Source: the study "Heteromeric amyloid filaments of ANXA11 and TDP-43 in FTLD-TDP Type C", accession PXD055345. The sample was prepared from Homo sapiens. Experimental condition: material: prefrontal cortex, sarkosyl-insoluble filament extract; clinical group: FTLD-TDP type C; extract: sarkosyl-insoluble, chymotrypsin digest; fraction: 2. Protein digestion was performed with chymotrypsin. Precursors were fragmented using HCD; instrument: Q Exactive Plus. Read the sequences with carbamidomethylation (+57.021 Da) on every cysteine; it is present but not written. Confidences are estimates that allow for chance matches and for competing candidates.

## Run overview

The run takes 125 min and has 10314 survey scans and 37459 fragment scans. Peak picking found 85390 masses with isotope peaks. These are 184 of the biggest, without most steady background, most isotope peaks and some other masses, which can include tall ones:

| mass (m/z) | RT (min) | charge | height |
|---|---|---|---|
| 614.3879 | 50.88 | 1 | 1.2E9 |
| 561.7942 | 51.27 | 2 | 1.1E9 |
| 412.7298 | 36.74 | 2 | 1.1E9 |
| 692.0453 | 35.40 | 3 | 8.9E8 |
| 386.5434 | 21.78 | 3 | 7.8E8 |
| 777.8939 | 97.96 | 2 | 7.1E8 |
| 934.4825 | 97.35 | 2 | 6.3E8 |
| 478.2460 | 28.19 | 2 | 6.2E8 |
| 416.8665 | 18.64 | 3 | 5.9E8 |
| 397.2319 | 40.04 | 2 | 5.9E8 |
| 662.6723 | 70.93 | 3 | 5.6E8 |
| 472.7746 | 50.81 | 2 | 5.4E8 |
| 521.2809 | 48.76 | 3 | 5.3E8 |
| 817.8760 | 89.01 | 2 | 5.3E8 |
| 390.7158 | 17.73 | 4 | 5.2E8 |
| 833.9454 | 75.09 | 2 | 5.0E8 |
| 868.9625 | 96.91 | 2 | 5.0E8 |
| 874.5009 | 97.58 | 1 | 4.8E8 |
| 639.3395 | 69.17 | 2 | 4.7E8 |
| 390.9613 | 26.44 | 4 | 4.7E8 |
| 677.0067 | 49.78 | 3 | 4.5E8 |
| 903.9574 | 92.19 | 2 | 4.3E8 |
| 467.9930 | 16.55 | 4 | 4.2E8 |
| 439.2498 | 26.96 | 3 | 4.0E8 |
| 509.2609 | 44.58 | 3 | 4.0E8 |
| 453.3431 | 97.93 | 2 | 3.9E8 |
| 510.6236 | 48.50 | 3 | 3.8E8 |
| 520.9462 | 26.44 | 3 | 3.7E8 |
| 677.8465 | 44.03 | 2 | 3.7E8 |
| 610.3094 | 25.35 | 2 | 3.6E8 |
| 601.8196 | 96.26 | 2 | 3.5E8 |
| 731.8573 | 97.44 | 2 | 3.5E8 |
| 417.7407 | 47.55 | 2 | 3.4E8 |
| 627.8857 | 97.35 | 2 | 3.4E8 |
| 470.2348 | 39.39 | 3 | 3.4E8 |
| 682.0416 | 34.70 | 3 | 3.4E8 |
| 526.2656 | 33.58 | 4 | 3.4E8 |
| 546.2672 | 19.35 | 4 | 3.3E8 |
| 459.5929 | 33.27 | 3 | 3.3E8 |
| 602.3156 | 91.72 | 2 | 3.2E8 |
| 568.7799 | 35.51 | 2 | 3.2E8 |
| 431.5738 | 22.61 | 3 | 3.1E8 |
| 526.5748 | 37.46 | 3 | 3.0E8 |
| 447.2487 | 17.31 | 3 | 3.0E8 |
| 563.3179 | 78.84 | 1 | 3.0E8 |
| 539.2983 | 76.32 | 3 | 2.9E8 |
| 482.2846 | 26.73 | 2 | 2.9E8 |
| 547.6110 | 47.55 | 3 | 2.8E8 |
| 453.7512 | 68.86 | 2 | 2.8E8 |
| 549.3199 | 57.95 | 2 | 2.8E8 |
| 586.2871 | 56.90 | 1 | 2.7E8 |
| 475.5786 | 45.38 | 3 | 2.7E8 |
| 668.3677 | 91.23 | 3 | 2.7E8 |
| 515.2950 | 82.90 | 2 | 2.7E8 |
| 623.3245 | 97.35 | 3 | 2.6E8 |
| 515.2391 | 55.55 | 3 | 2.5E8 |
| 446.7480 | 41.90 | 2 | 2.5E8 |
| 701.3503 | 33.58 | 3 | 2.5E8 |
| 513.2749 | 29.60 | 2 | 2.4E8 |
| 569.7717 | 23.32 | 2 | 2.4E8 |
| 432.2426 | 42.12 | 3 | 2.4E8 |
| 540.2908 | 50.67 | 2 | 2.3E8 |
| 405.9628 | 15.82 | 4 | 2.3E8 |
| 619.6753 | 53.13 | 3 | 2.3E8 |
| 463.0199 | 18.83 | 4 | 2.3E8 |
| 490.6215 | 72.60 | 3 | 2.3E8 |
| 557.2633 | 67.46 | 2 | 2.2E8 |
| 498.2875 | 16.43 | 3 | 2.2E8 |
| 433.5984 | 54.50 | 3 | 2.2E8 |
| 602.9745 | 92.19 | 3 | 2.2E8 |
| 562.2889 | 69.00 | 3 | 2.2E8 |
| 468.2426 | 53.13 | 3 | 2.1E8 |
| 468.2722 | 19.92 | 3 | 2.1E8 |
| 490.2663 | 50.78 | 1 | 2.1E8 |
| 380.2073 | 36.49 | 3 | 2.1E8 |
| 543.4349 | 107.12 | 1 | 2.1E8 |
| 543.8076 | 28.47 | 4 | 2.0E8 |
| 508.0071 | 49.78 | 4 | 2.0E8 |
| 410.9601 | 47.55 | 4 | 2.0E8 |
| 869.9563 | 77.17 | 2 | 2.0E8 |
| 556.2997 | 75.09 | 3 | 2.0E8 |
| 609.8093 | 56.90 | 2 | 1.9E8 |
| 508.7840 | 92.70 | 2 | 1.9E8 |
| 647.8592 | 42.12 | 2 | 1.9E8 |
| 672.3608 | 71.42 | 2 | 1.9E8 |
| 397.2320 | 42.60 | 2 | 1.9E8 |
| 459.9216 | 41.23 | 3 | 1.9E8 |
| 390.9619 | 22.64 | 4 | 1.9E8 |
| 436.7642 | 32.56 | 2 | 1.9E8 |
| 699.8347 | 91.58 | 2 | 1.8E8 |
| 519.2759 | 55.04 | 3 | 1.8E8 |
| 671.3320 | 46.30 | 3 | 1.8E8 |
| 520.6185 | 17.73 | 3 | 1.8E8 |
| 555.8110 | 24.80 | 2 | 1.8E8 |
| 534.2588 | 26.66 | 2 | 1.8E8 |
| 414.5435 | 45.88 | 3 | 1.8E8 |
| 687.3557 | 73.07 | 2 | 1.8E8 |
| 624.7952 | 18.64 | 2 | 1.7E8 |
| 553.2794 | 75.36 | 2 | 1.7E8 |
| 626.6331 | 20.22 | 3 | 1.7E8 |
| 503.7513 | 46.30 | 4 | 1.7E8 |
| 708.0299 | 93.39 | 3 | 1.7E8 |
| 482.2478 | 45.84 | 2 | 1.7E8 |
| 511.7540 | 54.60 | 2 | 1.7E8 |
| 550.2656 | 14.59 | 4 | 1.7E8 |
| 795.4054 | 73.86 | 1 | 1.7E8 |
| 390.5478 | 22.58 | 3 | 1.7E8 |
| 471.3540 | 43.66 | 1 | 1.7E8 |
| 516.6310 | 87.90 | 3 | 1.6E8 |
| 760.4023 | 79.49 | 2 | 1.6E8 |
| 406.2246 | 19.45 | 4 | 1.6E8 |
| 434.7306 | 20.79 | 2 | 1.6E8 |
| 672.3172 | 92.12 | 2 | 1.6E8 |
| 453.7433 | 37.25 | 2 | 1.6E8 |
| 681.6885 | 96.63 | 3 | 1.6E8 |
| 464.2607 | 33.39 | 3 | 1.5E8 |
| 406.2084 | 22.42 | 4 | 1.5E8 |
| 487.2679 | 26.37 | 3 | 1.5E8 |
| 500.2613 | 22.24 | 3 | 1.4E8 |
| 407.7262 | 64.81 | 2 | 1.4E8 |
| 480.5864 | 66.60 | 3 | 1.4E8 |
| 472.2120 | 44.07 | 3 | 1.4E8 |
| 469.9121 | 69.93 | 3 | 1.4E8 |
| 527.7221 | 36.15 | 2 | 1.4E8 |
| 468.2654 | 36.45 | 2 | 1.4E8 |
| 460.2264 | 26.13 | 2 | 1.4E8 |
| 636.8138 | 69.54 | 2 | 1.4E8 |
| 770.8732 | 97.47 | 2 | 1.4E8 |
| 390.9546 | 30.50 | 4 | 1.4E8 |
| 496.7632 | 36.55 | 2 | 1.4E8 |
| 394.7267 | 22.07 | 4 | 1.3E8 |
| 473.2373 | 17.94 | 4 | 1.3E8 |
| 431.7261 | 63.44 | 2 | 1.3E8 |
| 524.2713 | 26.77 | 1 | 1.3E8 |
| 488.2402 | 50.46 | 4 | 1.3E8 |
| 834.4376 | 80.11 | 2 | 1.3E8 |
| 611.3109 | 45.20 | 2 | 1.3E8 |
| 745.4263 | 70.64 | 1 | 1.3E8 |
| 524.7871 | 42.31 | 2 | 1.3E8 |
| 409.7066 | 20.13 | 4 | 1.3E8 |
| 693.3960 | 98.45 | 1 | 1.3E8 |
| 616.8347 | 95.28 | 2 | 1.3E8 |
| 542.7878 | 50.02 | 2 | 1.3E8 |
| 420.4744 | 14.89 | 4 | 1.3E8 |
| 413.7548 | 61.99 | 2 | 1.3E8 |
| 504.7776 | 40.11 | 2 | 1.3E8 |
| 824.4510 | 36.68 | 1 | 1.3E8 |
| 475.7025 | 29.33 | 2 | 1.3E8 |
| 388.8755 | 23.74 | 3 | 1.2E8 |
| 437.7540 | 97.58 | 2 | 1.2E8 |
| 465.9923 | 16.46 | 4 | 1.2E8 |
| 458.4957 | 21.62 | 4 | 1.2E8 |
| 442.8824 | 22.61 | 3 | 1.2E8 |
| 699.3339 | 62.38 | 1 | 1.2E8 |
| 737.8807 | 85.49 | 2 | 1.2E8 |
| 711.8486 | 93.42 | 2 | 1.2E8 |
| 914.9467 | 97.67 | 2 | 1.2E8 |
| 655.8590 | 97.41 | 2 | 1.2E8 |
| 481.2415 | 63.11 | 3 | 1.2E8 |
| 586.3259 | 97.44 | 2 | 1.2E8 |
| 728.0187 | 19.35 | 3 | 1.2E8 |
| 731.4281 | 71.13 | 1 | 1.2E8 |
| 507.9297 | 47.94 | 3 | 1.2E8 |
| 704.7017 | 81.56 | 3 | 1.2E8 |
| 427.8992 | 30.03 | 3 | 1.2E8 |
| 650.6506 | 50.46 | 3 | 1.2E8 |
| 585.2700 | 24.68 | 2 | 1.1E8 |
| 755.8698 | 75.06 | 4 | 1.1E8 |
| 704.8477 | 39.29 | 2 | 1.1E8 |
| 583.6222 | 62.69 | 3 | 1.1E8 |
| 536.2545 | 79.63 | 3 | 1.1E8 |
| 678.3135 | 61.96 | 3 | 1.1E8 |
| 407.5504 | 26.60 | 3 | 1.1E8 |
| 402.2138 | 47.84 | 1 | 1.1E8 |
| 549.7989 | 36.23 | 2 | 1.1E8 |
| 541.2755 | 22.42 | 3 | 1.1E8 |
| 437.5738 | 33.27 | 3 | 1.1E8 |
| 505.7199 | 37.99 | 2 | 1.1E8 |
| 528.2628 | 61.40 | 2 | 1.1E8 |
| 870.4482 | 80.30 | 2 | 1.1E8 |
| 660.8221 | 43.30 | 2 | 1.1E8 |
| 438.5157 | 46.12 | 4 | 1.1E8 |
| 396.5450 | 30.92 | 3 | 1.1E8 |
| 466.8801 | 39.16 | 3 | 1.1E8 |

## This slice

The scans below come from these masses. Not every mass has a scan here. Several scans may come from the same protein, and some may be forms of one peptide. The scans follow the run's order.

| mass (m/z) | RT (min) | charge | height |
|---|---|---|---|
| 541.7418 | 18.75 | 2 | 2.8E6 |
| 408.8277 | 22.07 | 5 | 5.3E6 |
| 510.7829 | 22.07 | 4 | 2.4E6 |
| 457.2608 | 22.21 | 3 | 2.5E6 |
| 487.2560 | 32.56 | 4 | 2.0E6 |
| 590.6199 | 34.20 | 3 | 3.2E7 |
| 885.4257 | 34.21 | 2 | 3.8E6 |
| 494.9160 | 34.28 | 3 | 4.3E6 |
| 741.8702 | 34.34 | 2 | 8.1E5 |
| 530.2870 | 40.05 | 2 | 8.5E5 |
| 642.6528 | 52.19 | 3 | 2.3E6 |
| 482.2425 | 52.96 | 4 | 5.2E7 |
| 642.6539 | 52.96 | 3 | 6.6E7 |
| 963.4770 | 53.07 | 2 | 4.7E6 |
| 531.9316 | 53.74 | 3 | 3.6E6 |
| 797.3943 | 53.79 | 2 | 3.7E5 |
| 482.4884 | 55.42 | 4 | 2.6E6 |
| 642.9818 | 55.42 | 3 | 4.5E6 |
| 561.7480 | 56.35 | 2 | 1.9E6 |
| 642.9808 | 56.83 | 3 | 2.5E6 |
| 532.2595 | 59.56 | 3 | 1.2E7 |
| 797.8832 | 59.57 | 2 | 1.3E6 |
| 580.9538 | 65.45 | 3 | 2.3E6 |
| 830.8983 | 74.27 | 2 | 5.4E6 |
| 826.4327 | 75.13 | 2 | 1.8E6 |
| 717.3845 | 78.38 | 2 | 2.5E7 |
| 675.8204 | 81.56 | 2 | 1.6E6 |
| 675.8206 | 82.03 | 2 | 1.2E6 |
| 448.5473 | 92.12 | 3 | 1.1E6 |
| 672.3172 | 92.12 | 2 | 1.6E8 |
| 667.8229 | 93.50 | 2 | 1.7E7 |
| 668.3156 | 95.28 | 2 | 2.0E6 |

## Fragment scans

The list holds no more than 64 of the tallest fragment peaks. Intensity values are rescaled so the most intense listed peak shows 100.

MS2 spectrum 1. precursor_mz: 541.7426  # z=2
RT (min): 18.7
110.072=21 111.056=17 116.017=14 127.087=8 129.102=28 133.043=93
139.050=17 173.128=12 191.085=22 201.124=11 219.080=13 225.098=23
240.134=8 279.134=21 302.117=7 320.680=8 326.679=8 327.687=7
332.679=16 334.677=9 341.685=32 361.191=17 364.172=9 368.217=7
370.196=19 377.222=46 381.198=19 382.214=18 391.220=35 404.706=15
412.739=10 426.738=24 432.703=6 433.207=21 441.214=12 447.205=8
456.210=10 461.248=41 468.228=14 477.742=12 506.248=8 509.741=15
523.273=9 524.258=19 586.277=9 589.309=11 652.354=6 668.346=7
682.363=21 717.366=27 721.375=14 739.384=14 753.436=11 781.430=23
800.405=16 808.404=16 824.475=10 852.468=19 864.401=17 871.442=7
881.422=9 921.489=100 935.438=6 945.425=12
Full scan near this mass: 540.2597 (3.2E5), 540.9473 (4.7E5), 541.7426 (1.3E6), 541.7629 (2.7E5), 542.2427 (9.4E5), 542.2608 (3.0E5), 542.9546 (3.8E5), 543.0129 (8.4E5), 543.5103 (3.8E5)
Peptide: M[+15.9949]AM[+15.9949]QRPGPY
Match probability: 90%
Not ruled out: none
Source protein: Heterogeneous nuclear ribonucleoprotein H (HNRNPH1, P31943) (or a close relative)
Ions assigned:
717.366,y6
191.085,a2
279.134,y2
433.207,y4
864.401,y7
800.405,y7-CH4SO
509.741,precursor-CH4SO²⁺
468.228,y8²⁺
219.080,b2
589.309,y5
586.277,b5-CH4SO
871.442,y8-CH4SO
302.117,b3-CH4SO
432.703,y7²⁺
935.438,y8

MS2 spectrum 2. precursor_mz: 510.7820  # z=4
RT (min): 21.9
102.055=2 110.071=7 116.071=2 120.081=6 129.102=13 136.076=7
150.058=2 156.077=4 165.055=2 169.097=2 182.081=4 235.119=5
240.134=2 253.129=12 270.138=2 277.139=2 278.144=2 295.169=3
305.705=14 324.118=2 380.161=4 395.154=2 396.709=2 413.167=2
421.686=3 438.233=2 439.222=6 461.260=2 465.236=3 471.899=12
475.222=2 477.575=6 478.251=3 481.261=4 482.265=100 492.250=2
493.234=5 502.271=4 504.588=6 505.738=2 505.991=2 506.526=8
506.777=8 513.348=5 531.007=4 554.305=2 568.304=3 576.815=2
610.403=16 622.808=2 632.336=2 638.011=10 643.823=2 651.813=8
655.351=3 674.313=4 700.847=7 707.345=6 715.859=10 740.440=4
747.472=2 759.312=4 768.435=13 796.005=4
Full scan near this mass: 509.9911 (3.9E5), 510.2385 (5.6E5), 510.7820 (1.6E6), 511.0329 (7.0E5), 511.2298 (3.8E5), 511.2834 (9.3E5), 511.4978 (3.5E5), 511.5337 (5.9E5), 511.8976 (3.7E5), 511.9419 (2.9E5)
Peptide: KSSRAEVRTHYDPPRKL
Match probability: 90%
Not ruled out: none
Source protein: Heterogeneous nuclear ribonucleoprotein H (HNRNPH1, P31943) (or a close relative)
Ions assigned:
610.403,y5
305.705,y5²⁺
715.859,b12²⁺
638.011,y16³⁺
506.526,precursor-NH3⁴⁺
506.777,precursor-NH3⁴⁺ iso1
110.071,imm(H)
136.076,imm(Y)
477.575,b12³⁺
707.345,b12-NH3²⁺
513.348,y4
568.304,b10-NH3²⁺
102.055,imm(E)
576.815,b10²⁺
461.260,y11³⁺

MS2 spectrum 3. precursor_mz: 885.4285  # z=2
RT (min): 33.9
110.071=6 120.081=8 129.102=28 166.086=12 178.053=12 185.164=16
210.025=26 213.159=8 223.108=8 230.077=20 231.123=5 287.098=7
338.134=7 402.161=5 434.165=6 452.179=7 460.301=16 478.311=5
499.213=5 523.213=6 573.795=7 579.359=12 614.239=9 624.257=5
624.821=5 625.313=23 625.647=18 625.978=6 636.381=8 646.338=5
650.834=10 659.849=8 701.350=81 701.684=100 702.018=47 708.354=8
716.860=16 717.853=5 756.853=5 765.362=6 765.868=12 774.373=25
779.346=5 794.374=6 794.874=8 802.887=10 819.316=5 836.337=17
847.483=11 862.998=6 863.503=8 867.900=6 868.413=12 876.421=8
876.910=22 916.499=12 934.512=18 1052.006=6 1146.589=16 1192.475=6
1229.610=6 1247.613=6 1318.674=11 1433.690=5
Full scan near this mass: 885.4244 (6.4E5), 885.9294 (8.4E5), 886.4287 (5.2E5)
Peptide: VLKHTGPNSPDTANDGF
Match probability: 99%
Not ruled out: none
Source protein: Heterogeneous nuclear ribonucleoprotein H (HNRNPH1, P31943) (or a close relative)
Ions assigned:
774.373,b15²⁺
876.910,precursor-NH3²⁺
230.077,ND internal
934.512,b9
836.337,y8
185.164,a2
1146.589,b11
460.301,b4-H2O
716.860,b14²⁺
579.359,b5
916.499,b9-H2O
765.868,b15-NH3²⁺
166.086,y1
847.483,b8
1318.674,b13
802.887,b16²⁺
650.834,b13-H2O²⁺
614.239,PDTAND internal
876.421,precursor-H2O²⁺
223.108,y2
120.081,imm(F)
708.354,b14-NH3²⁺
636.381,b6
213.159,b2
794.874,b16-NH3²⁺ iso1
452.179,y4
287.098,NDG internal
573.795,b11²⁺
338.134,y3
110.071,imm(H)
523.213,y5
1229.610,b12-H2O
434.165,y4-H2O
765.362,b15-H2O²⁺
794.374,b16-NH3²⁺
779.346,y15²⁺
819.316,y8-NH3
478.311,b4
402.161,DTAN internal
624.257,y6
499.213,PDTAN internal

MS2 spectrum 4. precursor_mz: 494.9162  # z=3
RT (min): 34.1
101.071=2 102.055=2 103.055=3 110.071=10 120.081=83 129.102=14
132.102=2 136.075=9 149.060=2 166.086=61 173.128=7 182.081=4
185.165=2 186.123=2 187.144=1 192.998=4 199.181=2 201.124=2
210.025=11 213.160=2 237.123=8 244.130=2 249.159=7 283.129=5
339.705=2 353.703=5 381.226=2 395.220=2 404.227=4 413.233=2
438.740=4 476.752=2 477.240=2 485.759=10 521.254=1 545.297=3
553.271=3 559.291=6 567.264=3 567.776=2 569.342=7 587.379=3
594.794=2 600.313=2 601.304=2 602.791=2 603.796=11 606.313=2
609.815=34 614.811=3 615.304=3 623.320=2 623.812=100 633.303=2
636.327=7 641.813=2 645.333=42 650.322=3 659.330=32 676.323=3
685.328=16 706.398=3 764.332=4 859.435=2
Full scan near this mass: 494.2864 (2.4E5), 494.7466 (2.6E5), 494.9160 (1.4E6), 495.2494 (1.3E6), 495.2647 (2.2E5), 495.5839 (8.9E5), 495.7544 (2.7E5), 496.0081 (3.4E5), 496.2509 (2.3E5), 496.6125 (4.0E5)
Peptide: IYTREGRPSGEAF
Match probability: 99%
Not ruled out: none
Source protein: Heterogeneous nuclear ribonucleoprotein H (HNRNPH1, P31943) (or a close relative)
Ions assigned:
623.812,b11²⁺
120.081,imm(F)
166.086,y1
645.333,b5-H2O
659.330,b12²⁺
685.328,y12²⁺
603.796,y11²⁺
136.075,imm(Y)
237.123,y2
249.159,a2
559.291,b10²⁺
438.740,b7²⁺
553.271,y10²⁺
650.322,b12-H2O²⁺
614.811,b11-H2O²⁺
676.323,y12-H2O²⁺
615.304,b11-NH3²⁺
102.055,imm(E)
859.435,b7-NH3
594.794,y11-H2O²⁺

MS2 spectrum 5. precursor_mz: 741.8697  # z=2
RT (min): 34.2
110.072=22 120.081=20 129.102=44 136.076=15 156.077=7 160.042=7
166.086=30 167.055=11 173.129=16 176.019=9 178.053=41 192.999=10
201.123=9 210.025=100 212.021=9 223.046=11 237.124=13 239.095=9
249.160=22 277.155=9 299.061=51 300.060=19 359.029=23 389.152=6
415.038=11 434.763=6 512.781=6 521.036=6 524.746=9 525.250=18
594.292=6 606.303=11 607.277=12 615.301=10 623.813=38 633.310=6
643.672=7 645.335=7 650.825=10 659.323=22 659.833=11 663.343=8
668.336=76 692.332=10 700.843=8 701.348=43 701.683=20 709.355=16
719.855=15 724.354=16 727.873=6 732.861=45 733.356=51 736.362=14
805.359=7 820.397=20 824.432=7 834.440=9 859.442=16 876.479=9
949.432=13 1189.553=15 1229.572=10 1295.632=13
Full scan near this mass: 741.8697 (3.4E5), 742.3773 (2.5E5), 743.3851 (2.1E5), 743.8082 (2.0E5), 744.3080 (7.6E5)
The same neutral mass as scan 4, in a different charge state and at about the same time. The peaks in common include scan 4's b11²⁺, b12²⁺, y1 and y2.
Peptide: IYTREGRPSGEAF
Match probability: 99%
Not ruled out: none
Source protein: Heterogeneous nuclear ribonucleoprotein H (HNRNPH1, P31943) (or a close relative)
Ions assigned:
733.356,precursor-NH3²⁺
732.861,precursor-H2O²⁺
623.813,b11²⁺
166.086,y1
659.323,b12²⁺
249.160,a2
120.081,imm(F)
820.397,y8
859.442,b7-NH3
136.076,imm(Y)
1189.553,y11-NH3
237.124,y2
949.432,y9
607.277,y6
615.301,b11-NH3²⁺
1229.572,b11-NH3
650.825,b12-NH3²⁺
277.155,b2
876.479,b7
663.343,b5
645.335,b5-H2O

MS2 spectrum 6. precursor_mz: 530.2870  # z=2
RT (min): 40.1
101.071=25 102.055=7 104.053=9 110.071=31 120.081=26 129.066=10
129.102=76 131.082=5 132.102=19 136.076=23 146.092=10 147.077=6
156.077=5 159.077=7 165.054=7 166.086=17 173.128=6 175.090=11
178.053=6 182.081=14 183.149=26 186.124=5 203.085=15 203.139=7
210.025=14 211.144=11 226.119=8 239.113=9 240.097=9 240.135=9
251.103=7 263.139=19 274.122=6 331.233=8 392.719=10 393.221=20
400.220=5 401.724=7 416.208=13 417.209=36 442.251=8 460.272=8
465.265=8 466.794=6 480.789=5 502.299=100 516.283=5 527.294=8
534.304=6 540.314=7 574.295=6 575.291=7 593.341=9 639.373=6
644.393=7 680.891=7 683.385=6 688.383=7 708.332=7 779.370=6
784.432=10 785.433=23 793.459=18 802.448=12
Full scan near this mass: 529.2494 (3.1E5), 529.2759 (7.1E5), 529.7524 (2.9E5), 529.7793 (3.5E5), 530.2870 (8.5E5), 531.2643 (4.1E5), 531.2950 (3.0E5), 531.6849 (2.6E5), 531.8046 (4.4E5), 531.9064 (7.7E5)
Peptide: ASQEIAEKAL
Match probability: 45%
Not ruled out: ASQELAEKAL (prob. 45%)
These differ only by I and L, which have the same mass.
Source protein: Heterogeneous nuclear ribonucleoprotein H (HNRNPH1, P31943) (or a close relative)
Ions assigned for the leading candidate:
101.071,imm(Q)
132.102,y1
442.251,y8-H2O²⁺
460.272,y4
331.233,y3
644.393,y6
159.077,b2
102.055,imm(E)
203.139,y2
131.082,a2

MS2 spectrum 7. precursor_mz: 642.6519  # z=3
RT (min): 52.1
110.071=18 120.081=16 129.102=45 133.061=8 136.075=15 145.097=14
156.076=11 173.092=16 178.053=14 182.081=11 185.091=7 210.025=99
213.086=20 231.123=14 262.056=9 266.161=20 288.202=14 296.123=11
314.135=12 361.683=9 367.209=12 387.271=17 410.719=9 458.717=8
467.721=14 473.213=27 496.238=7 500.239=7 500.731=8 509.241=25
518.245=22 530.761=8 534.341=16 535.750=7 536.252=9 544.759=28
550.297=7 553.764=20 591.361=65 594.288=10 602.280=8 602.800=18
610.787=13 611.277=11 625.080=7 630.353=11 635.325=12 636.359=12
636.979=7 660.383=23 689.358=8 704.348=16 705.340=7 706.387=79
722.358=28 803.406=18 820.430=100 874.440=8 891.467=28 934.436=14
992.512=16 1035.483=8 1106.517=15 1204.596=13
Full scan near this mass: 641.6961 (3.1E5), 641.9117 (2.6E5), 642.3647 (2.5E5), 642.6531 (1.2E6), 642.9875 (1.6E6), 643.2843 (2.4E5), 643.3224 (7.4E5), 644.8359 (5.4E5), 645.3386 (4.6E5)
Peptide: KHTGPNSPDTANDGFVRL
Match probability: 99%
Not ruled out: none
Source protein: Heterogeneous nuclear ribonucleoprotein H (HNRNPH1, P31943) (or a close relative)
Ions assigned:
820.430,y7
706.387,y6
591.361,y5
722.358,b7
891.467,y8
544.759,b11-H2O²⁺
509.241,b10-H2O²⁺
518.245,b10²⁺
266.161,b2
553.764,b11²⁺
213.086,PD internal
803.406,y7-NH3
602.800,y11²⁺
110.071,imm(H)
387.271,y3
120.081,imm(F)
704.348,b7-H2O
534.341,y4
992.512,y9
173.092,TA internal
1106.517,b11
145.097,TA-CO internal
288.202,y2
934.436,b9
467.721,b9²⁺
610.787,b12²⁺
1204.596,y11
635.325,b6
314.135,PDT internal
367.209,b3
296.123,PDT-H2O internal
594.288,y11-NH3²⁺
410.719,y7²⁺
361.683,b7²⁺
1035.483,b10
458.717,b9-H2O²⁺
874.440,y8-NH3
689.358,y6-NH3
185.091,SP internal
636.979,precursor-NH3³⁺

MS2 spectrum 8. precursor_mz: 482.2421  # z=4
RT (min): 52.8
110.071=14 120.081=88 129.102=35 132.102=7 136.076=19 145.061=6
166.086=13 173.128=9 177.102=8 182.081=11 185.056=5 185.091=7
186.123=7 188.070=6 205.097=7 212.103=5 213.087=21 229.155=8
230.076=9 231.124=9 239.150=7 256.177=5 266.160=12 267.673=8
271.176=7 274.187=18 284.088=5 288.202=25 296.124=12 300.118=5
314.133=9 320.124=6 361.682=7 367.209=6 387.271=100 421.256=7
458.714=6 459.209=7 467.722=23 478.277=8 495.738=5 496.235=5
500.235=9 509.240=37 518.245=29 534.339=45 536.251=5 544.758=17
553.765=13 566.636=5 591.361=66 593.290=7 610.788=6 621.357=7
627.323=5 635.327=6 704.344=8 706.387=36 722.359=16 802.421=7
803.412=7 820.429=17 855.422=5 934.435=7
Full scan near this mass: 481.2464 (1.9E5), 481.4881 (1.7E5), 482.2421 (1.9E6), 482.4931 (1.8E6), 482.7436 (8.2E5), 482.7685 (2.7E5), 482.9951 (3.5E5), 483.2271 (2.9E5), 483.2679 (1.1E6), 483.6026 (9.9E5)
The same neutral mass as scan 7, in a different charge state. Recurring here: that scan's b11²⁺, b12²⁺, y2, y3, y4, y5, y6 and y7.
Peptide: KHTGPNSPDTANDGFVRL
Match probability: 99%
Not ruled out: none
Source protein: Heterogeneous nuclear ribonucleoprotein H (HNRNPH1, P31943) (or a close relative)
Ions assigned:
387.271,y3
120.081,imm(F)
591.361,y5
534.339,y4
509.240,b10-H2O²⁺
706.387,y6
518.245,b10²⁺
288.202,y2
467.722,b9²⁺
213.087,PD internal
544.758,b11-H2O²⁺
820.429,y7
722.359,b7
110.071,imm(H)
553.765,b11²⁺
266.160,b2
296.124,PDT-H2O internal
314.133,PDT internal
230.076,ND internal
177.102,GF-CO internal
267.673,y4²⁺
704.344,b7-H2O
361.682,b7²⁺
802.421,y7-H2O
205.097,GF internal
934.435,b9
459.209,b9-NH3²⁺
132.102,y1
185.091,SP internal
271.176,y2-NH3
458.714,b9-H2O²⁺
610.788,b12²⁺
635.327,b6
367.209,b3
320.124,DGF internal
212.103,PN internal
300.118,SPD internal
256.177,VR internal

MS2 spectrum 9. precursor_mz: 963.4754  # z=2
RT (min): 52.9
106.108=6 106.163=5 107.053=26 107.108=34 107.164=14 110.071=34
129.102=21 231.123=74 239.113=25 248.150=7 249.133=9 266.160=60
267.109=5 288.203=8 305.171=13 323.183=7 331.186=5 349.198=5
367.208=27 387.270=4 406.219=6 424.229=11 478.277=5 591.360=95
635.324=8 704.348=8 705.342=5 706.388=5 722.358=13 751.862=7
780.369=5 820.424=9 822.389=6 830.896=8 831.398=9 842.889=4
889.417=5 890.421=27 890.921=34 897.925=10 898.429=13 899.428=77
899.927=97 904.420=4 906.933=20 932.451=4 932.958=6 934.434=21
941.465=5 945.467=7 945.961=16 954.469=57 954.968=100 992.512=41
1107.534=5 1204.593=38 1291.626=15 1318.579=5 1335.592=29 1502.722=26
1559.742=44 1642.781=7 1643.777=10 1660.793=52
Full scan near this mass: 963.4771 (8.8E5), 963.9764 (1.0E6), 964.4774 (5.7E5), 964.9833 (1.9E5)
The same neutral mass as scan 7, at another charge. The peaks in common include that scan's b9, y2, y3, y5, y6, y7, y9 and y11.
Peptide: KHTGPNSPDTANDGFVRL
Match probability: 99%
Not ruled out: none
Source protein: Heterogeneous nuclear ribonucleoprotein H (HNRNPH1, P31943) (or a close relative)
Ions assigned:
954.968,precursor-NH3²⁺
899.927,y17²⁺ iso1
591.360,y5
899.428,y17²⁺
266.160,b2
954.469,precursor-H2O²⁺
1660.793,y16
1559.742,y15
992.512,y9
1204.593,y11
890.921,y17-NH3²⁺
110.071,imm(H)
1335.592,b13
367.208,b3
890.421,y17-H2O²⁺
1502.722,y14
239.113,HT internal
934.434,b9
1291.626,y12
722.358,b7
898.429,b17²⁺ iso1
424.229,b4
1643.777,y16-NH3
897.925,b17²⁺
831.398,y16²⁺ iso1
820.424,y7
249.133,b2-NH3
635.324,b6
288.203,y2
704.348,b7-H2O
830.896,y16²⁺
751.862,y14²⁺
1642.781,y16-H2O
248.150,b2-H2O
406.219,b4-H2O
822.389,y16-NH3²⁺
706.388,y6
349.198,b3-H2O
1107.534,y10
889.417,b17-NH3²⁺
780.369,y15²⁺
387.270,y3

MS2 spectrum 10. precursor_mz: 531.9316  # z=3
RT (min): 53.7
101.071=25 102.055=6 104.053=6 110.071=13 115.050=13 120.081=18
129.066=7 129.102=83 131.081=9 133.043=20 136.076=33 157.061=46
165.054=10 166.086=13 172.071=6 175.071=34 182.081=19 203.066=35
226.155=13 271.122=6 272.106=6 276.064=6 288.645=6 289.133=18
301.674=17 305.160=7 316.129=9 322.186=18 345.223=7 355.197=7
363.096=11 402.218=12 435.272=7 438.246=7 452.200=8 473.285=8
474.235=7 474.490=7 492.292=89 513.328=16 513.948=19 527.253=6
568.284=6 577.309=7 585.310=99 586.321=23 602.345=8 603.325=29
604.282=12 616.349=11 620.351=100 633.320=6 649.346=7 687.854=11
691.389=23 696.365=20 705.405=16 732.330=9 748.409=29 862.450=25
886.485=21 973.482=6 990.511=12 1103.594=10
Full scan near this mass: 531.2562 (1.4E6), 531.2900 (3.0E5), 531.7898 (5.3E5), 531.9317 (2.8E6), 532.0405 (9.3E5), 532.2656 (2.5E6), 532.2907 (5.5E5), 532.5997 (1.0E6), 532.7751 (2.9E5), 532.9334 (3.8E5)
Peptide: SDCKIQNGAQGIRF
Match probability: 99%
Not ruled out: none
Source protein: Heterogeneous nuclear ribonucleoprotein H (HNRNPH1, P31943)
Ions assigned:
620.351,y5
492.292,y4
203.066,b2
175.071,a2
603.325,y5-NH3
748.409,y7
101.071,imm(Q)
862.450,y8
691.389,y6
696.365,y12²⁺
133.043,imm(C(cam))
120.081,imm(F)
322.186,y2
289.133,CK internal
166.086,y1
990.511,y9
402.218,CKI internal
604.282,b5
687.854,y12-NH3²⁺
616.349,y11²⁺
363.096,b3
1103.594,y10
732.330,b6
452.200,b8²⁺
129.066,GA internal
435.272,y3
305.160,y2-NH3
276.064,DC internal
172.071,NG internal
973.482,y9-NH3

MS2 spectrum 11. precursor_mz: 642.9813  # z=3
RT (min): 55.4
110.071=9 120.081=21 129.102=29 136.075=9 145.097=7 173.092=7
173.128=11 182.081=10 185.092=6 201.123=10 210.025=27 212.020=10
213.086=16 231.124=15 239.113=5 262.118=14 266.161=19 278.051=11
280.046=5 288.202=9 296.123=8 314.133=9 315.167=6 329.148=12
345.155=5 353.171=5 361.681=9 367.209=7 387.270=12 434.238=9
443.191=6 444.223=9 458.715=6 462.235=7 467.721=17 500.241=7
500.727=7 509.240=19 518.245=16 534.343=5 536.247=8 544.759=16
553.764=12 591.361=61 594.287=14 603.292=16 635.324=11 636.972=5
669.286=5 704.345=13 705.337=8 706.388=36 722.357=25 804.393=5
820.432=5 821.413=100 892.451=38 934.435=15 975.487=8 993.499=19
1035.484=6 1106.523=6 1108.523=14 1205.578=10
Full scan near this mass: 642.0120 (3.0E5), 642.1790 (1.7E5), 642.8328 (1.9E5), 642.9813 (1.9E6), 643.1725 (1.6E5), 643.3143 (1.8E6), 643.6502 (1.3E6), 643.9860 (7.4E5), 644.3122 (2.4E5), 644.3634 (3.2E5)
Relative to scan 8, this peptide measures about 0.98 Da heavier. Shared peaks include that scan's b9²⁺, b10²⁺, b11²⁺, y2, y3, y4, y5 and y6. Shifted by that mass: scan 8's y7 to 821.413.
Peptide: KHTGPNSPDTAN[+0.9840]DGFVRL
Match probability: 99%
Not ruled out: none
Source protein: Heterogeneous nuclear ribonucleoprotein H (HNRNPH1, P31943) (or a close relative)
Ions assigned:
821.413,y7
591.361,y5
892.451,y8
706.388,y6
722.357,b7
120.081,imm(F)
509.240,b10-H2O²⁺
266.161,b2
993.499,y9
467.721,b9²⁺
213.086,PD internal
544.759,b11-H2O²⁺
603.292,y11²⁺
518.245,b10²⁺
934.435,b9
594.287,y11-H2O²⁺
1108.523,y10
704.345,b7-H2O
387.270,y3
553.764,b11²⁺
635.324,b6
1205.578,y11
288.202,y2
314.133,PDT internal
110.071,imm(H)
361.681,b7²⁺
975.487,y9-H2O
296.123,PDT-H2O internal
705.337,b7-NH3
145.097,TA-CO internal
367.209,b3
173.092,TA internal
458.715,b9-H2O²⁺
1106.523,b11
185.092,SP internal
1035.484,b10
534.343,y4
636.972,precursor-H2O³⁺
804.393,y7-NH3
353.171,b7-NH3²⁺
239.113,HT internal

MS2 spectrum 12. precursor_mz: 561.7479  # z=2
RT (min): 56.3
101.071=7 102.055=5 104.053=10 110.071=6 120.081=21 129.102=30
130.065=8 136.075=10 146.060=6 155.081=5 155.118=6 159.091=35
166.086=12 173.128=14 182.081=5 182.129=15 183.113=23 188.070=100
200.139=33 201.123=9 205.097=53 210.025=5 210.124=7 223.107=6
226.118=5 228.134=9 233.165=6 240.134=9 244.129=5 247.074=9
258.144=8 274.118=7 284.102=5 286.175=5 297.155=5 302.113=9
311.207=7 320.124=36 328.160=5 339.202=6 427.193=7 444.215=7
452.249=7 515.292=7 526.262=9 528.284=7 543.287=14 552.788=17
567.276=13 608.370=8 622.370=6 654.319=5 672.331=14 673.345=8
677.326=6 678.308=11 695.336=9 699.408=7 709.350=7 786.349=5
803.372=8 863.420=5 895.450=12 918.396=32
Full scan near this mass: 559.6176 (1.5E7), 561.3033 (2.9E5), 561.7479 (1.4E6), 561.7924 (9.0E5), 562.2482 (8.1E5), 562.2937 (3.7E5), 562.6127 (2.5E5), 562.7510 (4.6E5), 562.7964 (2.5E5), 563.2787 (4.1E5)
Peptide: KSNNVEMDW
Match probability: 99%
Not ruled out: none
Source protein: Heterogeneous nuclear ribonucleoprotein H (HNRNPH1, P31943)
Ions assigned:
205.097,y1
320.124,y2
159.091,imm(W)
918.396,b8
543.287,b5
672.331,b6
104.053,imm(M)
302.113,y2-H2O
526.262,b5-NH3
803.372,b7
427.193,b4-NH3
515.292,a5
444.215,b4
654.319,b6-H2O
328.160,NNV internal
102.055,imm(E)
786.349,b7-NH3
Another precursor seems to contribute: QVSLQDKTGF, charge 2, m/z 561.79; its peaks: y1 166.086, y2 223.107, b2 228.134, y4 452.249, y5 567.276, y6 695.336, y8 895.450

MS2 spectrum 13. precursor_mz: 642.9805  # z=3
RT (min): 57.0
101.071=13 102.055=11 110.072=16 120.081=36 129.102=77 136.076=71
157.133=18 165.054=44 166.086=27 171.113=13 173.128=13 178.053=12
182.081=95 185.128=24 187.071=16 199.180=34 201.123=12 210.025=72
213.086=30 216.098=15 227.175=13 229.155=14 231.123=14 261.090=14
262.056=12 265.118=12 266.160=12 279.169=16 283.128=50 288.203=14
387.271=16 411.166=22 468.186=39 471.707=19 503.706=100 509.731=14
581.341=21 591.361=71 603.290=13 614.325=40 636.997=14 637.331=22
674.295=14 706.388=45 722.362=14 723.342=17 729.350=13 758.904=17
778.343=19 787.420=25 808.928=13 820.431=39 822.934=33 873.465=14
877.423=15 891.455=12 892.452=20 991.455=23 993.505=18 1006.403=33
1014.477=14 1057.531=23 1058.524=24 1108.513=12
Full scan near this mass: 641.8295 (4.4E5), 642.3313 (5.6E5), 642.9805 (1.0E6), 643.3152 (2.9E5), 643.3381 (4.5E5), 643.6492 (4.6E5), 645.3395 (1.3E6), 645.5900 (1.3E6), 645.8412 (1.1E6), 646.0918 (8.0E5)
Peptide: KHTGPNSPDTAN[+0.9840]DGFVRL
Match probability: 45%
Not ruled out: KHTGPN[+0.9840]SPDTANDGFVRL (prob. 5%)
Localization is not certain.
Source protein: Heterogeneous nuclear ribonucleoprotein H (HNRNPH1, P31943) (or a close relative), if the peptide is right
Ions assigned for the leading candidate:
591.361,y5
706.388,y6
120.081,imm(F)
892.452,y8
993.505,y9
110.072,imm(H)
387.271,y3
722.362,b7
509.731,b10-NH3²⁺
288.203,y2
603.290,y11²⁺
266.160,b2

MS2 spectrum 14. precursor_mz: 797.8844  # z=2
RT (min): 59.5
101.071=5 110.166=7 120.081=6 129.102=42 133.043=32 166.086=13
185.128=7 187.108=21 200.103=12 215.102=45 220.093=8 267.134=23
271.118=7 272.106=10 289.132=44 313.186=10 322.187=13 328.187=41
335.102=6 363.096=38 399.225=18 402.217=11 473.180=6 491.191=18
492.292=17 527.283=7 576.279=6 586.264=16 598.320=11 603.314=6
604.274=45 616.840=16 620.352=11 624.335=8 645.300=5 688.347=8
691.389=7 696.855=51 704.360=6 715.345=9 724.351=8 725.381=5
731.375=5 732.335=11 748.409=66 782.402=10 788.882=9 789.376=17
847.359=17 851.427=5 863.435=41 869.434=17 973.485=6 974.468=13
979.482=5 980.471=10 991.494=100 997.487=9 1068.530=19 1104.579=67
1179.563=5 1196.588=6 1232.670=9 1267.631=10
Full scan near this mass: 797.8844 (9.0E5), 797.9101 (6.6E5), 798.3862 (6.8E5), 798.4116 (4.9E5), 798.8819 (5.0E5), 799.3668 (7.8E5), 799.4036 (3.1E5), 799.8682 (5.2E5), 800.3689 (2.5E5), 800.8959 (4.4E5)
Compared with scan 10, the neutral mass is about 0.98 Da heavier. Shared peaks include scan 10's b5, b6, y1, y2, y4, y5, y6 and y7. Shifted by that mass, divided by the ion's charge: that scan's y8 to 863.435, y9 to 991.494, y10 to 1104.579, y11²⁺ to 616.840, y12²⁺ to 696.855.
Peptide: SDCKIQN[+0.9840]GAQGIRF
Match probability: 99%
Not ruled out: none
Source protein: Heterogeneous nuclear ribonucleoprotein H (HNRNPH1, P31943)
Ions assigned:
991.494,y9
1104.579,y10
748.409,y7
696.855,y12²⁺
604.274,b5
289.132,CK internal
863.435,y8
363.096,b3
133.043,imm(C(cam))
491.191,b4
789.376,precursor-NH3²⁺
492.292,y4
847.359,b7
616.840,y11²⁺
586.264,b5-H2O
322.187,y2
974.468,y9-NH3
166.086,y1
200.103,AQ internal
620.352,y5
732.335,b6
402.217,CKI internal
1232.670,y11
788.882,precursor-H2O²⁺
715.345,b13²⁺
688.347,y12-NH3²⁺
691.389,y6
473.180,b4-H2O
335.102,a3
576.279,a5
120.081,imm(F)
101.071,imm(Q)

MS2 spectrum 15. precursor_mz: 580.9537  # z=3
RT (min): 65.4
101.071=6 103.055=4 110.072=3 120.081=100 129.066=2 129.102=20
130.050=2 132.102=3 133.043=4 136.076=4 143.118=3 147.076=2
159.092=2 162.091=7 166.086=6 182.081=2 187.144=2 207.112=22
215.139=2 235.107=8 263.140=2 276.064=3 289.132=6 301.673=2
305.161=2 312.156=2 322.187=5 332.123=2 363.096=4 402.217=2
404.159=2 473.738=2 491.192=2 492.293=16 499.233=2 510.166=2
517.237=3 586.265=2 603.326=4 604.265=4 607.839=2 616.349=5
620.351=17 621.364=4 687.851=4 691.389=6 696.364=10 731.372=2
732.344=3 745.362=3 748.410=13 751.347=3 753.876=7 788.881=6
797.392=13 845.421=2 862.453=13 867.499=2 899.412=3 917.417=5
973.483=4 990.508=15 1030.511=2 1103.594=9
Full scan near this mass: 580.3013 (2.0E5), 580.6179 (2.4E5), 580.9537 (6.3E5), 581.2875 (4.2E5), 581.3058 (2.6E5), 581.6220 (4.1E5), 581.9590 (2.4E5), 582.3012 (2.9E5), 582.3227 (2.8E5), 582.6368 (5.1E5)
Compared with scan 10, this peptide measures about 147.07 Da heavier. Recurring here: scan 10's y5, y6, y7, y8, y9, y10, y11²⁺ and y12²⁺. Shifted by that mass: that scan's b3 to 510.166 (b4 here), b5 to 751.347 (b6 here).
Peptide: FSDCKIQNGAQGIRF
Match probability: 99%
Not ruled out: none
Source protein: Heterogeneous nuclear ribonucleoprotein H (HNRNPH1, P31943)
Ions assigned:
120.081,imm(F)
207.112,a2
620.351,y5
492.293,y4
990.508,y9
797.392,y14²⁺
862.453,y8
748.410,y7
696.364,y12²⁺
1103.594,y10
235.107,b2
753.876,y13²⁺
788.881,y14-NH3²⁺
166.086,y1
289.132,CK internal
101.071,imm(Q)
691.389,y6
616.349,y11²⁺
322.187,y2
973.483,y9-NH3
133.043,imm(C(cam))
603.326,y5-NH3
687.851,y12-NH3²⁺
363.096,SDC internal
276.064,DC internal
751.347,b6
745.362,y13-NH3²⁺
402.217,CKI internal
305.161,y2-NH3
332.123,b3-H2O
404.159,DCK internal
510.166,b4
845.421,y8-NH3
491.192,SDCK internal
607.839,y11-NH3²⁺
129.066,GA internal

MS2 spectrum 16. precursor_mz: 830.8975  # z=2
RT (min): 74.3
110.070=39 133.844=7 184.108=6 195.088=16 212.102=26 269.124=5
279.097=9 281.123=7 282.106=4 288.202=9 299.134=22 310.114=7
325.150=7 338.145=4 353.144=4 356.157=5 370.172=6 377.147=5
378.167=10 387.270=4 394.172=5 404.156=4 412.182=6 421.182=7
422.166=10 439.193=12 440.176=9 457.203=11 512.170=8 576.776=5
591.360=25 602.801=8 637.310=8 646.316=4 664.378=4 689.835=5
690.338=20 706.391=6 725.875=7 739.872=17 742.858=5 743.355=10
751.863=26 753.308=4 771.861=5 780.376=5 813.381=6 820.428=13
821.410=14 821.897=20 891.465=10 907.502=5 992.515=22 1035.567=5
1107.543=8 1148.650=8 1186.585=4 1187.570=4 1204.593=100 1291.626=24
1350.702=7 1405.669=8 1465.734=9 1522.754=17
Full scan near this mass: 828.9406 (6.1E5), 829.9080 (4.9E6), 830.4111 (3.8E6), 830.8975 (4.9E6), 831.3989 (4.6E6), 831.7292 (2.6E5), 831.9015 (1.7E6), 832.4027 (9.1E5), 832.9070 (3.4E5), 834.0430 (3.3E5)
Against scan 7, the neutral mass is about 265.15 Da lighter. Recurring here: scan 7's y3, y5, y6, y7, y8, y9, y11 and y11²⁺. Moved by the same mass: that scan's b6 to 370.172 (b4 here), b7 to 457.203 (b5 here).
Peptide: TGPNSPDTANDGFVRL
Match probability: 99%
Not ruled out: none
Source protein: Heterogeneous nuclear ribonucleoprotein H (HNRNPH1, P31943) (or a close relative)
Ions assigned:
1204.593,y11
212.102,PN internal
751.863,y14²⁺
591.360,y5
1291.626,y12
299.134,PNS internal
992.515,y9
821.897,precursor-H2O²⁺
820.428,y7
439.193,b5-H2O
457.203,b5
891.465,y8
743.355,y14-NH3²⁺
440.176,b5-NH3
288.202,y2
602.801,y11²⁺
1405.669,y13
1107.543,y10
637.310,y12-H2O²⁺
281.123,PNS-H2O internal
706.391,y6
184.108,PN-CO internal
370.172,b4
780.376,y15²⁺
771.861,y15-NH3²⁺
269.124,GPN internal
742.858,y14-H2O²⁺
356.157,GPNS internal
387.270,y3
646.316,y12²⁺
753.308,b8-NH3
1186.585,y11-H2O
1187.570,y11-NH3
353.144,b4-NH3

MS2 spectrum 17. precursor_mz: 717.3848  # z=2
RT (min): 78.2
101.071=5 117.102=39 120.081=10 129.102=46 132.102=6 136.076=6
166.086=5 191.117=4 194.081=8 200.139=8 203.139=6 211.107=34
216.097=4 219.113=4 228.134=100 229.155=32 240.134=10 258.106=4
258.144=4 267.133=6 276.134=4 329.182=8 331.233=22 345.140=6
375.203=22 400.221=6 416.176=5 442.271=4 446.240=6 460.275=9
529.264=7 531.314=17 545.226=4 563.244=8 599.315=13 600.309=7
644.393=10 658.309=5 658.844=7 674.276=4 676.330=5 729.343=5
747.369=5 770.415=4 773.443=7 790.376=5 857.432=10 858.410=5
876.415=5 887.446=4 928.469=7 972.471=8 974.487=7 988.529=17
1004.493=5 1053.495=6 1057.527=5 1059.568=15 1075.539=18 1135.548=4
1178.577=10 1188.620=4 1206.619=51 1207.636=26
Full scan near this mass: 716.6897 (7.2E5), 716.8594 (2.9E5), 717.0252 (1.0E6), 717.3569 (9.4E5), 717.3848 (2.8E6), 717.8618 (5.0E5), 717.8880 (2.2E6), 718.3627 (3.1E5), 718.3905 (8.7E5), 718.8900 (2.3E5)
Peptide: VQFASQEIAEKAL
Match probability: 50%
Not ruled out: VQFASQELAEKAL (prob. 50%)
These differ only by I and L, which have the same mass.
Source protein: Heterogeneous nuclear ribonucleoprotein H (HNRNPH1, P31943) (or a close relative)
Ions assigned for the leading candidate:
228.134,b2
1206.619,y11
211.107,b2-NH3
375.203,b3
331.233,y3
531.314,y5
988.529,y9
1059.568,y10
644.393,y6
240.134,EK-H2O internal
120.081,imm(F)
460.275,y4
200.139,a2
329.182,AEK internal
773.443,y7
658.844,y12-H2O²⁺
974.487,b9
446.240,b4
400.221,AEKA internal
132.102,y1
345.140,SQE internal
203.139,y2
416.176,ASQE internal
101.071,imm(Q)
790.376,b7
219.113,FA internal
258.144,EK internal
276.134,QF internal
191.117,FA-CO internal
1188.620,y11-H2O
258.106,QE internal
442.271,y4-H2O
216.097,SQ internal

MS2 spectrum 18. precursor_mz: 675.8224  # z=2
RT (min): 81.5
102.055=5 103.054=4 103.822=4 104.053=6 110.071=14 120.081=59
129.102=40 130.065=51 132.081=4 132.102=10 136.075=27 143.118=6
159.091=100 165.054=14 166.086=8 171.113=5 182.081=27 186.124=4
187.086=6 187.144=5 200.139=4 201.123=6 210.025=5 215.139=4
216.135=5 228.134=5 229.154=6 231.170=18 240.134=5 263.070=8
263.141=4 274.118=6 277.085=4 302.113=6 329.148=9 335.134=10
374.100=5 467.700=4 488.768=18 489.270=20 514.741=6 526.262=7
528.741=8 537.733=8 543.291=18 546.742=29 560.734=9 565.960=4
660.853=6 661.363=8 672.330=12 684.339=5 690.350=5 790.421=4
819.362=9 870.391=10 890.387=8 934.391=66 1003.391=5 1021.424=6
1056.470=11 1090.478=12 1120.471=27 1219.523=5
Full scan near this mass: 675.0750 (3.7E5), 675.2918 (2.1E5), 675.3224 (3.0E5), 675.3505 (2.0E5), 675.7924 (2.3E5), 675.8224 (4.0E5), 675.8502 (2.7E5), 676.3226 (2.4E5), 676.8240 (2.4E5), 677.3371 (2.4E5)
Peptide: KSNNVEM[+15.9949]DWVL
Match probability: 99%
Not ruled out: none
Source protein: Heterogeneous nuclear ribonucleoprotein H (HNRNPH1, P31943)
Ions assigned:
159.091,imm(W)
934.391,b8
1120.471,b9
543.291,b5
231.170,y2
672.330,b6
1056.470,b9-CH4SO
132.102,y1
870.391,b8-CH4SO
819.362,b7
560.734,b9²⁺
526.262,b5-NH3
104.053,imm(M)
102.055,imm(E)
216.135,b2
263.141,b5-H2O²⁺
467.700,b8²⁺

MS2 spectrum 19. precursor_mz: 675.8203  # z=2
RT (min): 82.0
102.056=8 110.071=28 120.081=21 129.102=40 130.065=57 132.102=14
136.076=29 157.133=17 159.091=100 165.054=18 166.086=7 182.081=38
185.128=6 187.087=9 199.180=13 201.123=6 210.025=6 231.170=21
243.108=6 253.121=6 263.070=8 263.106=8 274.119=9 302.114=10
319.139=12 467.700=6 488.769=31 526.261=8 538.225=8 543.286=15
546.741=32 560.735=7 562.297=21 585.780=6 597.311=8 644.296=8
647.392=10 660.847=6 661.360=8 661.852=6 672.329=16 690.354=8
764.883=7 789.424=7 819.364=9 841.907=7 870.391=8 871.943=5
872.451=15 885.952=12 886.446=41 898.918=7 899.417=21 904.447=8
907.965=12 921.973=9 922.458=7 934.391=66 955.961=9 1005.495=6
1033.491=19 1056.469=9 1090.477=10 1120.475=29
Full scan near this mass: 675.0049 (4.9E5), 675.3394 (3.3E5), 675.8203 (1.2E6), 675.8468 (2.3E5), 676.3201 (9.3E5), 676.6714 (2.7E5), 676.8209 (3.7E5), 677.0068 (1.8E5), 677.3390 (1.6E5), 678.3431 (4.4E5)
Same precursor as scan 18. Recurring here: that scan's b6, b7, b8, b8²⁺, b9, b9²⁺, y1 and y2.
Peptide: KSNNVEM[+15.9949]DWVL
Match probability: 99%
Not ruled out: none
Source protein: Heterogeneous nuclear ribonucleoprotein H (HNRNPH1, P31943)
Ions assigned:
159.091,imm(W)
934.391,b8
1120.475,b9
231.170,y2
672.329,b6
543.286,b5
132.102,y1
1056.469,b9-CH4SO
819.364,b7
102.056,imm(E)
870.391,b8-CH4SO
526.261,b5-NH3
560.735,b9²⁺
467.700,b8²⁺

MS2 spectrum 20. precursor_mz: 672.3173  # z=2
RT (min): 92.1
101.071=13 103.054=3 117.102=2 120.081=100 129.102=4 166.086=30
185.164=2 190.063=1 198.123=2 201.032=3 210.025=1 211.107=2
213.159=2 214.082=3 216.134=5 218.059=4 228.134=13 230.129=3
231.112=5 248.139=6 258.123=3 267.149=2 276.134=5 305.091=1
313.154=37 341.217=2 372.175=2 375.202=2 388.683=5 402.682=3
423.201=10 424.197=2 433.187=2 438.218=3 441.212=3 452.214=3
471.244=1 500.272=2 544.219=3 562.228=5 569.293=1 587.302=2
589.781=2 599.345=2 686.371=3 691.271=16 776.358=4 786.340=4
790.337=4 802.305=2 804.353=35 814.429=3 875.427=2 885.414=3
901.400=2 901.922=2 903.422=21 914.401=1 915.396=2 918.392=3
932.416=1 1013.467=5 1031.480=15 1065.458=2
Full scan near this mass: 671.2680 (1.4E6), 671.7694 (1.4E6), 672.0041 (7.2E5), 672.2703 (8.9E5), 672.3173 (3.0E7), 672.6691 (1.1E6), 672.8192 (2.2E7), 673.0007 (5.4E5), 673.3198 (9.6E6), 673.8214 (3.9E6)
Peptide: GCSKEEIVQFF
Match probability: 99%
Not ruled out: none
Source protein: Heterogeneous nuclear ribonucleoprotein H (HNRNPH1, P31943) (or a close relative)
Ions assigned:
120.081,imm(F)
313.154,y2
804.353,b7
166.086,y1
903.422,b8
691.271,b6
1031.480,b9
101.071,imm(Q)
228.134,VQ internal
423.201,y3-H2O
248.139,QF-CO internal
276.134,QF internal
1013.467,b9-H2O
216.134,SK internal
562.228,b5
218.059,b2
786.340,b7-H2O
776.358,a7
885.414,b8-H2O
452.214,b8²⁺
544.219,b5-H2O
402.682,b7²⁺
441.212,y3
185.164,IV-CO internal
875.427,a8
372.175,EEI internal
433.187,b4
589.781,b10²⁺
213.159,IV internal
375.202,VQF internal
500.272,KEEI internal
341.217,IVQ internal
198.123,SK-H2O internal
190.063,a2
471.244,EEIV internal
305.091,b3

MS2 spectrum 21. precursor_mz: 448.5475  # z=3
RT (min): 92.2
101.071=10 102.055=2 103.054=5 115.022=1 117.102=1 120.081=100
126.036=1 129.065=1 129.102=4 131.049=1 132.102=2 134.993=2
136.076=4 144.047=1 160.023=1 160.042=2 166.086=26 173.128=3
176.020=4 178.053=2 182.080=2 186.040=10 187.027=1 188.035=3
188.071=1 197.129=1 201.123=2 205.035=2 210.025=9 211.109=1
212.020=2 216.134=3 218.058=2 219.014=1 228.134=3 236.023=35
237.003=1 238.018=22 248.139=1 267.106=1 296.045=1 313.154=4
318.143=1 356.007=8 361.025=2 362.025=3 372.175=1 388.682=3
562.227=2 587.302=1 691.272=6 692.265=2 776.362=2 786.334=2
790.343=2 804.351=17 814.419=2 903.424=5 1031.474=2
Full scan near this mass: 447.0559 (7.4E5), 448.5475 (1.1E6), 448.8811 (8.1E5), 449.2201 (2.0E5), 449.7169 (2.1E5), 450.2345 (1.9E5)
Same neutral mass as scan 20, at another charge and at about the same time. The peaks in common include scan 20's b2, b5, b6, b7, b8, b9, y1 and y2.
Peptide: GCSKEEIVQFF
Match probability: 99%
Not ruled out: none
Source protein: Heterogeneous nuclear ribonucleoprotein H (HNRNPH1, P31943) (or a close relative)
Ions assigned:
120.081,imm(F)
166.086,y1
804.351,b7
101.071,imm(Q)
691.272,b6
903.424,b8
313.154,y2
228.134,VQ internal
216.134,SK internal
562.227,b5
1031.474,b9
102.055,imm(E)
218.058,b2
786.334,b7-H2O
776.362,a7
372.175,EEI internal

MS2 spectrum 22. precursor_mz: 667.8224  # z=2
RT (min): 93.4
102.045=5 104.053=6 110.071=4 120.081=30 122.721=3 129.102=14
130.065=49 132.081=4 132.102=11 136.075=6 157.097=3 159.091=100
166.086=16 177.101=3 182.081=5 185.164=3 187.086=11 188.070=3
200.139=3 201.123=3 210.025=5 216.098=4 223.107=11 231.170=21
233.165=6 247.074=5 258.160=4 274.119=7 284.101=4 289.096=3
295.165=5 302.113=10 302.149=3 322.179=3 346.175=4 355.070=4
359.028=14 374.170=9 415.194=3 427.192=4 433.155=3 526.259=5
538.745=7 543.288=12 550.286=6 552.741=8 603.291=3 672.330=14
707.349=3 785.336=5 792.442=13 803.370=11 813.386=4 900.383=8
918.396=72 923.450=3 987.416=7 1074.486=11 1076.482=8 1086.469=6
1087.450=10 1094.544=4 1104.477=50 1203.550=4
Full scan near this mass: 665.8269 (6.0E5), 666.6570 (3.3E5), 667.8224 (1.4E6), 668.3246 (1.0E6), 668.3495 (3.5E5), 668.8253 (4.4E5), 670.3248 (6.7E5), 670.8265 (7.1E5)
Compared with scan 19, the neutral mass is about 16.00 Da lighter. Shared peaks include scan 19's b5, b6, y1 and y2. Moved by the same mass, divided by the ion's charge: scan 19's b7 to 803.370, b8 to 918.396, b9 to 1104.477, b9²⁺ to 552.741.
Peptide: KSNNVEMDWVL
Match probability: 99%
Not ruled out: none
Source protein: Heterogeneous nuclear ribonucleoprotein H (HNRNPH1, P31943)
Ions assigned:
159.091,imm(W)
918.396,b8
1104.477,b9
231.170,y2
672.330,b6
543.288,b5
803.370,b7
132.102,y1
1087.450,b9-NH3
302.113,DW internal
900.383,b8-H2O
1076.482,a9
552.741,b9²⁺
274.119,DW-CO internal
1086.469,b9-H2O
104.053,imm(M)
526.259,b5-NH3
247.074,MD internal
1203.550,b10
427.192,b4-NH3
433.155,MDW internal
415.194,SNNV internal

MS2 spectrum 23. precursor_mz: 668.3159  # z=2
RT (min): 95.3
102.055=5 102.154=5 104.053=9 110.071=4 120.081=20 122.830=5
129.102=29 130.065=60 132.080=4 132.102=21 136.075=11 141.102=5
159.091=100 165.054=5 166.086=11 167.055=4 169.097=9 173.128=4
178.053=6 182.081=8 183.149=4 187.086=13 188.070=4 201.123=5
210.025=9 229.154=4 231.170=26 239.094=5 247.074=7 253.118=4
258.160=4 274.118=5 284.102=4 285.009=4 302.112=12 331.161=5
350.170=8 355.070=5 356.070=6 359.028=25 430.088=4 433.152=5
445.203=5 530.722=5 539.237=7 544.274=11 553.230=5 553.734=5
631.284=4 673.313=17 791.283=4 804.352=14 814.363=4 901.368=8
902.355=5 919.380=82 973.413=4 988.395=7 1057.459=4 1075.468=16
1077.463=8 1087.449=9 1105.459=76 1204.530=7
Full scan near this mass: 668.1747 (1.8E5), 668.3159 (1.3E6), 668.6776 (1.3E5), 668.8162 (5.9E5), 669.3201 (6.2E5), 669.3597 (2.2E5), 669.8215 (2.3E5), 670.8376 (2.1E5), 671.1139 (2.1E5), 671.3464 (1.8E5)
Relative to scan 22, this peptide measures about 0.99 Da heavier. Shared peaks include scan 22's y1 and y2. Shifted by that mass: scan 22's b5 to 544.274, b6 to 673.313, b7 to 804.352, b8 to 919.380, b9 to 1105.459.
Peptide: KSN[+0.9840]NVEMDWVL
Match probability: 85%
Not ruled out: KSNN[+0.9840]VEMDWVL (prob. 10%)
Localization is not certain.
Source protein: Heterogeneous nuclear ribonucleoprotein H (HNRNPH1, P31943)
Ions assigned for the leading candidate:
159.091,imm(W)
919.380,b8
1105.459,b9
231.170,y2
132.102,y1
673.313,b6
804.352,b7
302.112,DW internal
544.274,b5
1087.449,b9-H2O
104.053,imm(M)
901.368,b8-H2O
1077.463,a9
1204.530,b10
247.074,MD internal
445.203,b4
331.161,b3
902.355,b8-NH3
553.734,b9²⁺ iso1
274.118,DW-CO internal
433.152,MDW internal
102.055,imm(E)
553.230,b9²⁺

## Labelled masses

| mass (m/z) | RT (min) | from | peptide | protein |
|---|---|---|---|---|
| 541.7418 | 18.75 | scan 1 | M[+15.9949]AM[+15.9949]QRPGPY | HNRNPH1 (or a close relative) |
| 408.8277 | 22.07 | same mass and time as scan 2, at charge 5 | KSSRAEVRTHYDPPRKL | HNRNPH1 (or a close relative) |
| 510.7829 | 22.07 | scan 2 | KSSRAEVRTHYDPPRKL | HNRNPH1 (or a close relative) |
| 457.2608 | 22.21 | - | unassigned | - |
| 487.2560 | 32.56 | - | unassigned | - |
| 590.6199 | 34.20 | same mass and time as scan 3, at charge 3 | VLKHTGPNSPDTANDGF | HNRNPH1 (or a close relative) |
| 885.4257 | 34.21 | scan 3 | VLKHTGPNSPDTANDGF | HNRNPH1 (or a close relative) |
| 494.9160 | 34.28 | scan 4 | IYTREGRPSGEAF | HNRNPH1 (or a close relative) |
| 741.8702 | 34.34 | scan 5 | IYTREGRPSGEAF | HNRNPH1 (or a close relative) |
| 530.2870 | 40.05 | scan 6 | ASQEIAEKAL (I or L uncertain) | HNRNPH1 (or a close relative) |
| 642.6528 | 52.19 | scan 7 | KHTGPNSPDTANDGFVRL | HNRNPH1 (or a close relative) |
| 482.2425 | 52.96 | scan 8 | KHTGPNSPDTANDGFVRL | HNRNPH1 (or a close relative) |
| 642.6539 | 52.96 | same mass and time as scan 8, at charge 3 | KHTGPNSPDTANDGFVRL | HNRNPH1 (or a close relative) |
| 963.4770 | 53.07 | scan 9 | KHTGPNSPDTANDGFVRL | HNRNPH1 (or a close relative) |
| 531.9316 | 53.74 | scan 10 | SDCKIQNGAQGIRF | HNRNPH1 |
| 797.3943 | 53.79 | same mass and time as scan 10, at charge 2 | SDCKIQNGAQGIRF | HNRNPH1 |
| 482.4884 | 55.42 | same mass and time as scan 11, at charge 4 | KHTGPNSPDTAN[+0.9840]DGFVRL | HNRNPH1 (or a close relative) |
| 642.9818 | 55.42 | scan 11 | KHTGPNSPDTAN[+0.9840]DGFVRL | HNRNPH1 (or a close relative) |
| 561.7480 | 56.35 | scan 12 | KSNNVEMDW | HNRNPH1 |
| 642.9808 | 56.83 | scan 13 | KHTGPNSPDTAN[+0.9840]DGFVRL (only a guess) | HNRNPH1 (or a close relative), if the peptide is right |
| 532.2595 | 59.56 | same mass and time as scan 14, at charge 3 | SDCKIQN[+0.9840]GAQGIRF | HNRNPH1 |
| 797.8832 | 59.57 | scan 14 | SDCKIQN[+0.9840]GAQGIRF | HNRNPH1 |
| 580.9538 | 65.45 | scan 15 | FSDCKIQNGAQGIRF | HNRNPH1 |
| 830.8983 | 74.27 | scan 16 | TGPNSPDTANDGFVRL | HNRNPH1 (or a close relative) |
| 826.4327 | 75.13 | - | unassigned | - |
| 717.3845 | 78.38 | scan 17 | VQFASQEIAEKAL (I or L uncertain) | HNRNPH1 (or a close relative) |
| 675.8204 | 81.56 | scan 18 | KSNNVEM[+15.9949]DWVL | HNRNPH1 |
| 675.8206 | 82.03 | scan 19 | KSNNVEM[+15.9949]DWVL | HNRNPH1 |
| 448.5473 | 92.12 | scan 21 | GCSKEEIVQFF | HNRNPH1 (or a close relative) |
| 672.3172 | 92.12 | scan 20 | GCSKEEIVQFF | HNRNPH1 (or a close relative) |
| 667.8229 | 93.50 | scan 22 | KSNNVEMDWVL | HNRNPH1 |
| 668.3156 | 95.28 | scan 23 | KSN[+0.9840]NVEMDWVL (site uncertain) | HNRNPH1 |

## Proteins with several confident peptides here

- Scans 1, 2, 3, 4, 5, 6, 7, 8, 9, 10, 11, 12, 14, 15, 16, 17, 18, 19, 20, 21, 22 and 23: 13 peptides of Heterogeneous nuclear ribonucleoprotein H (HNRNPH1, P31943). These scans cover residues 31-58, 87-115, 121-131, 157-169 and 185-210 of its 449 residues. 9 of the peptides could also come from a close relative. Scan 13 may belong here too.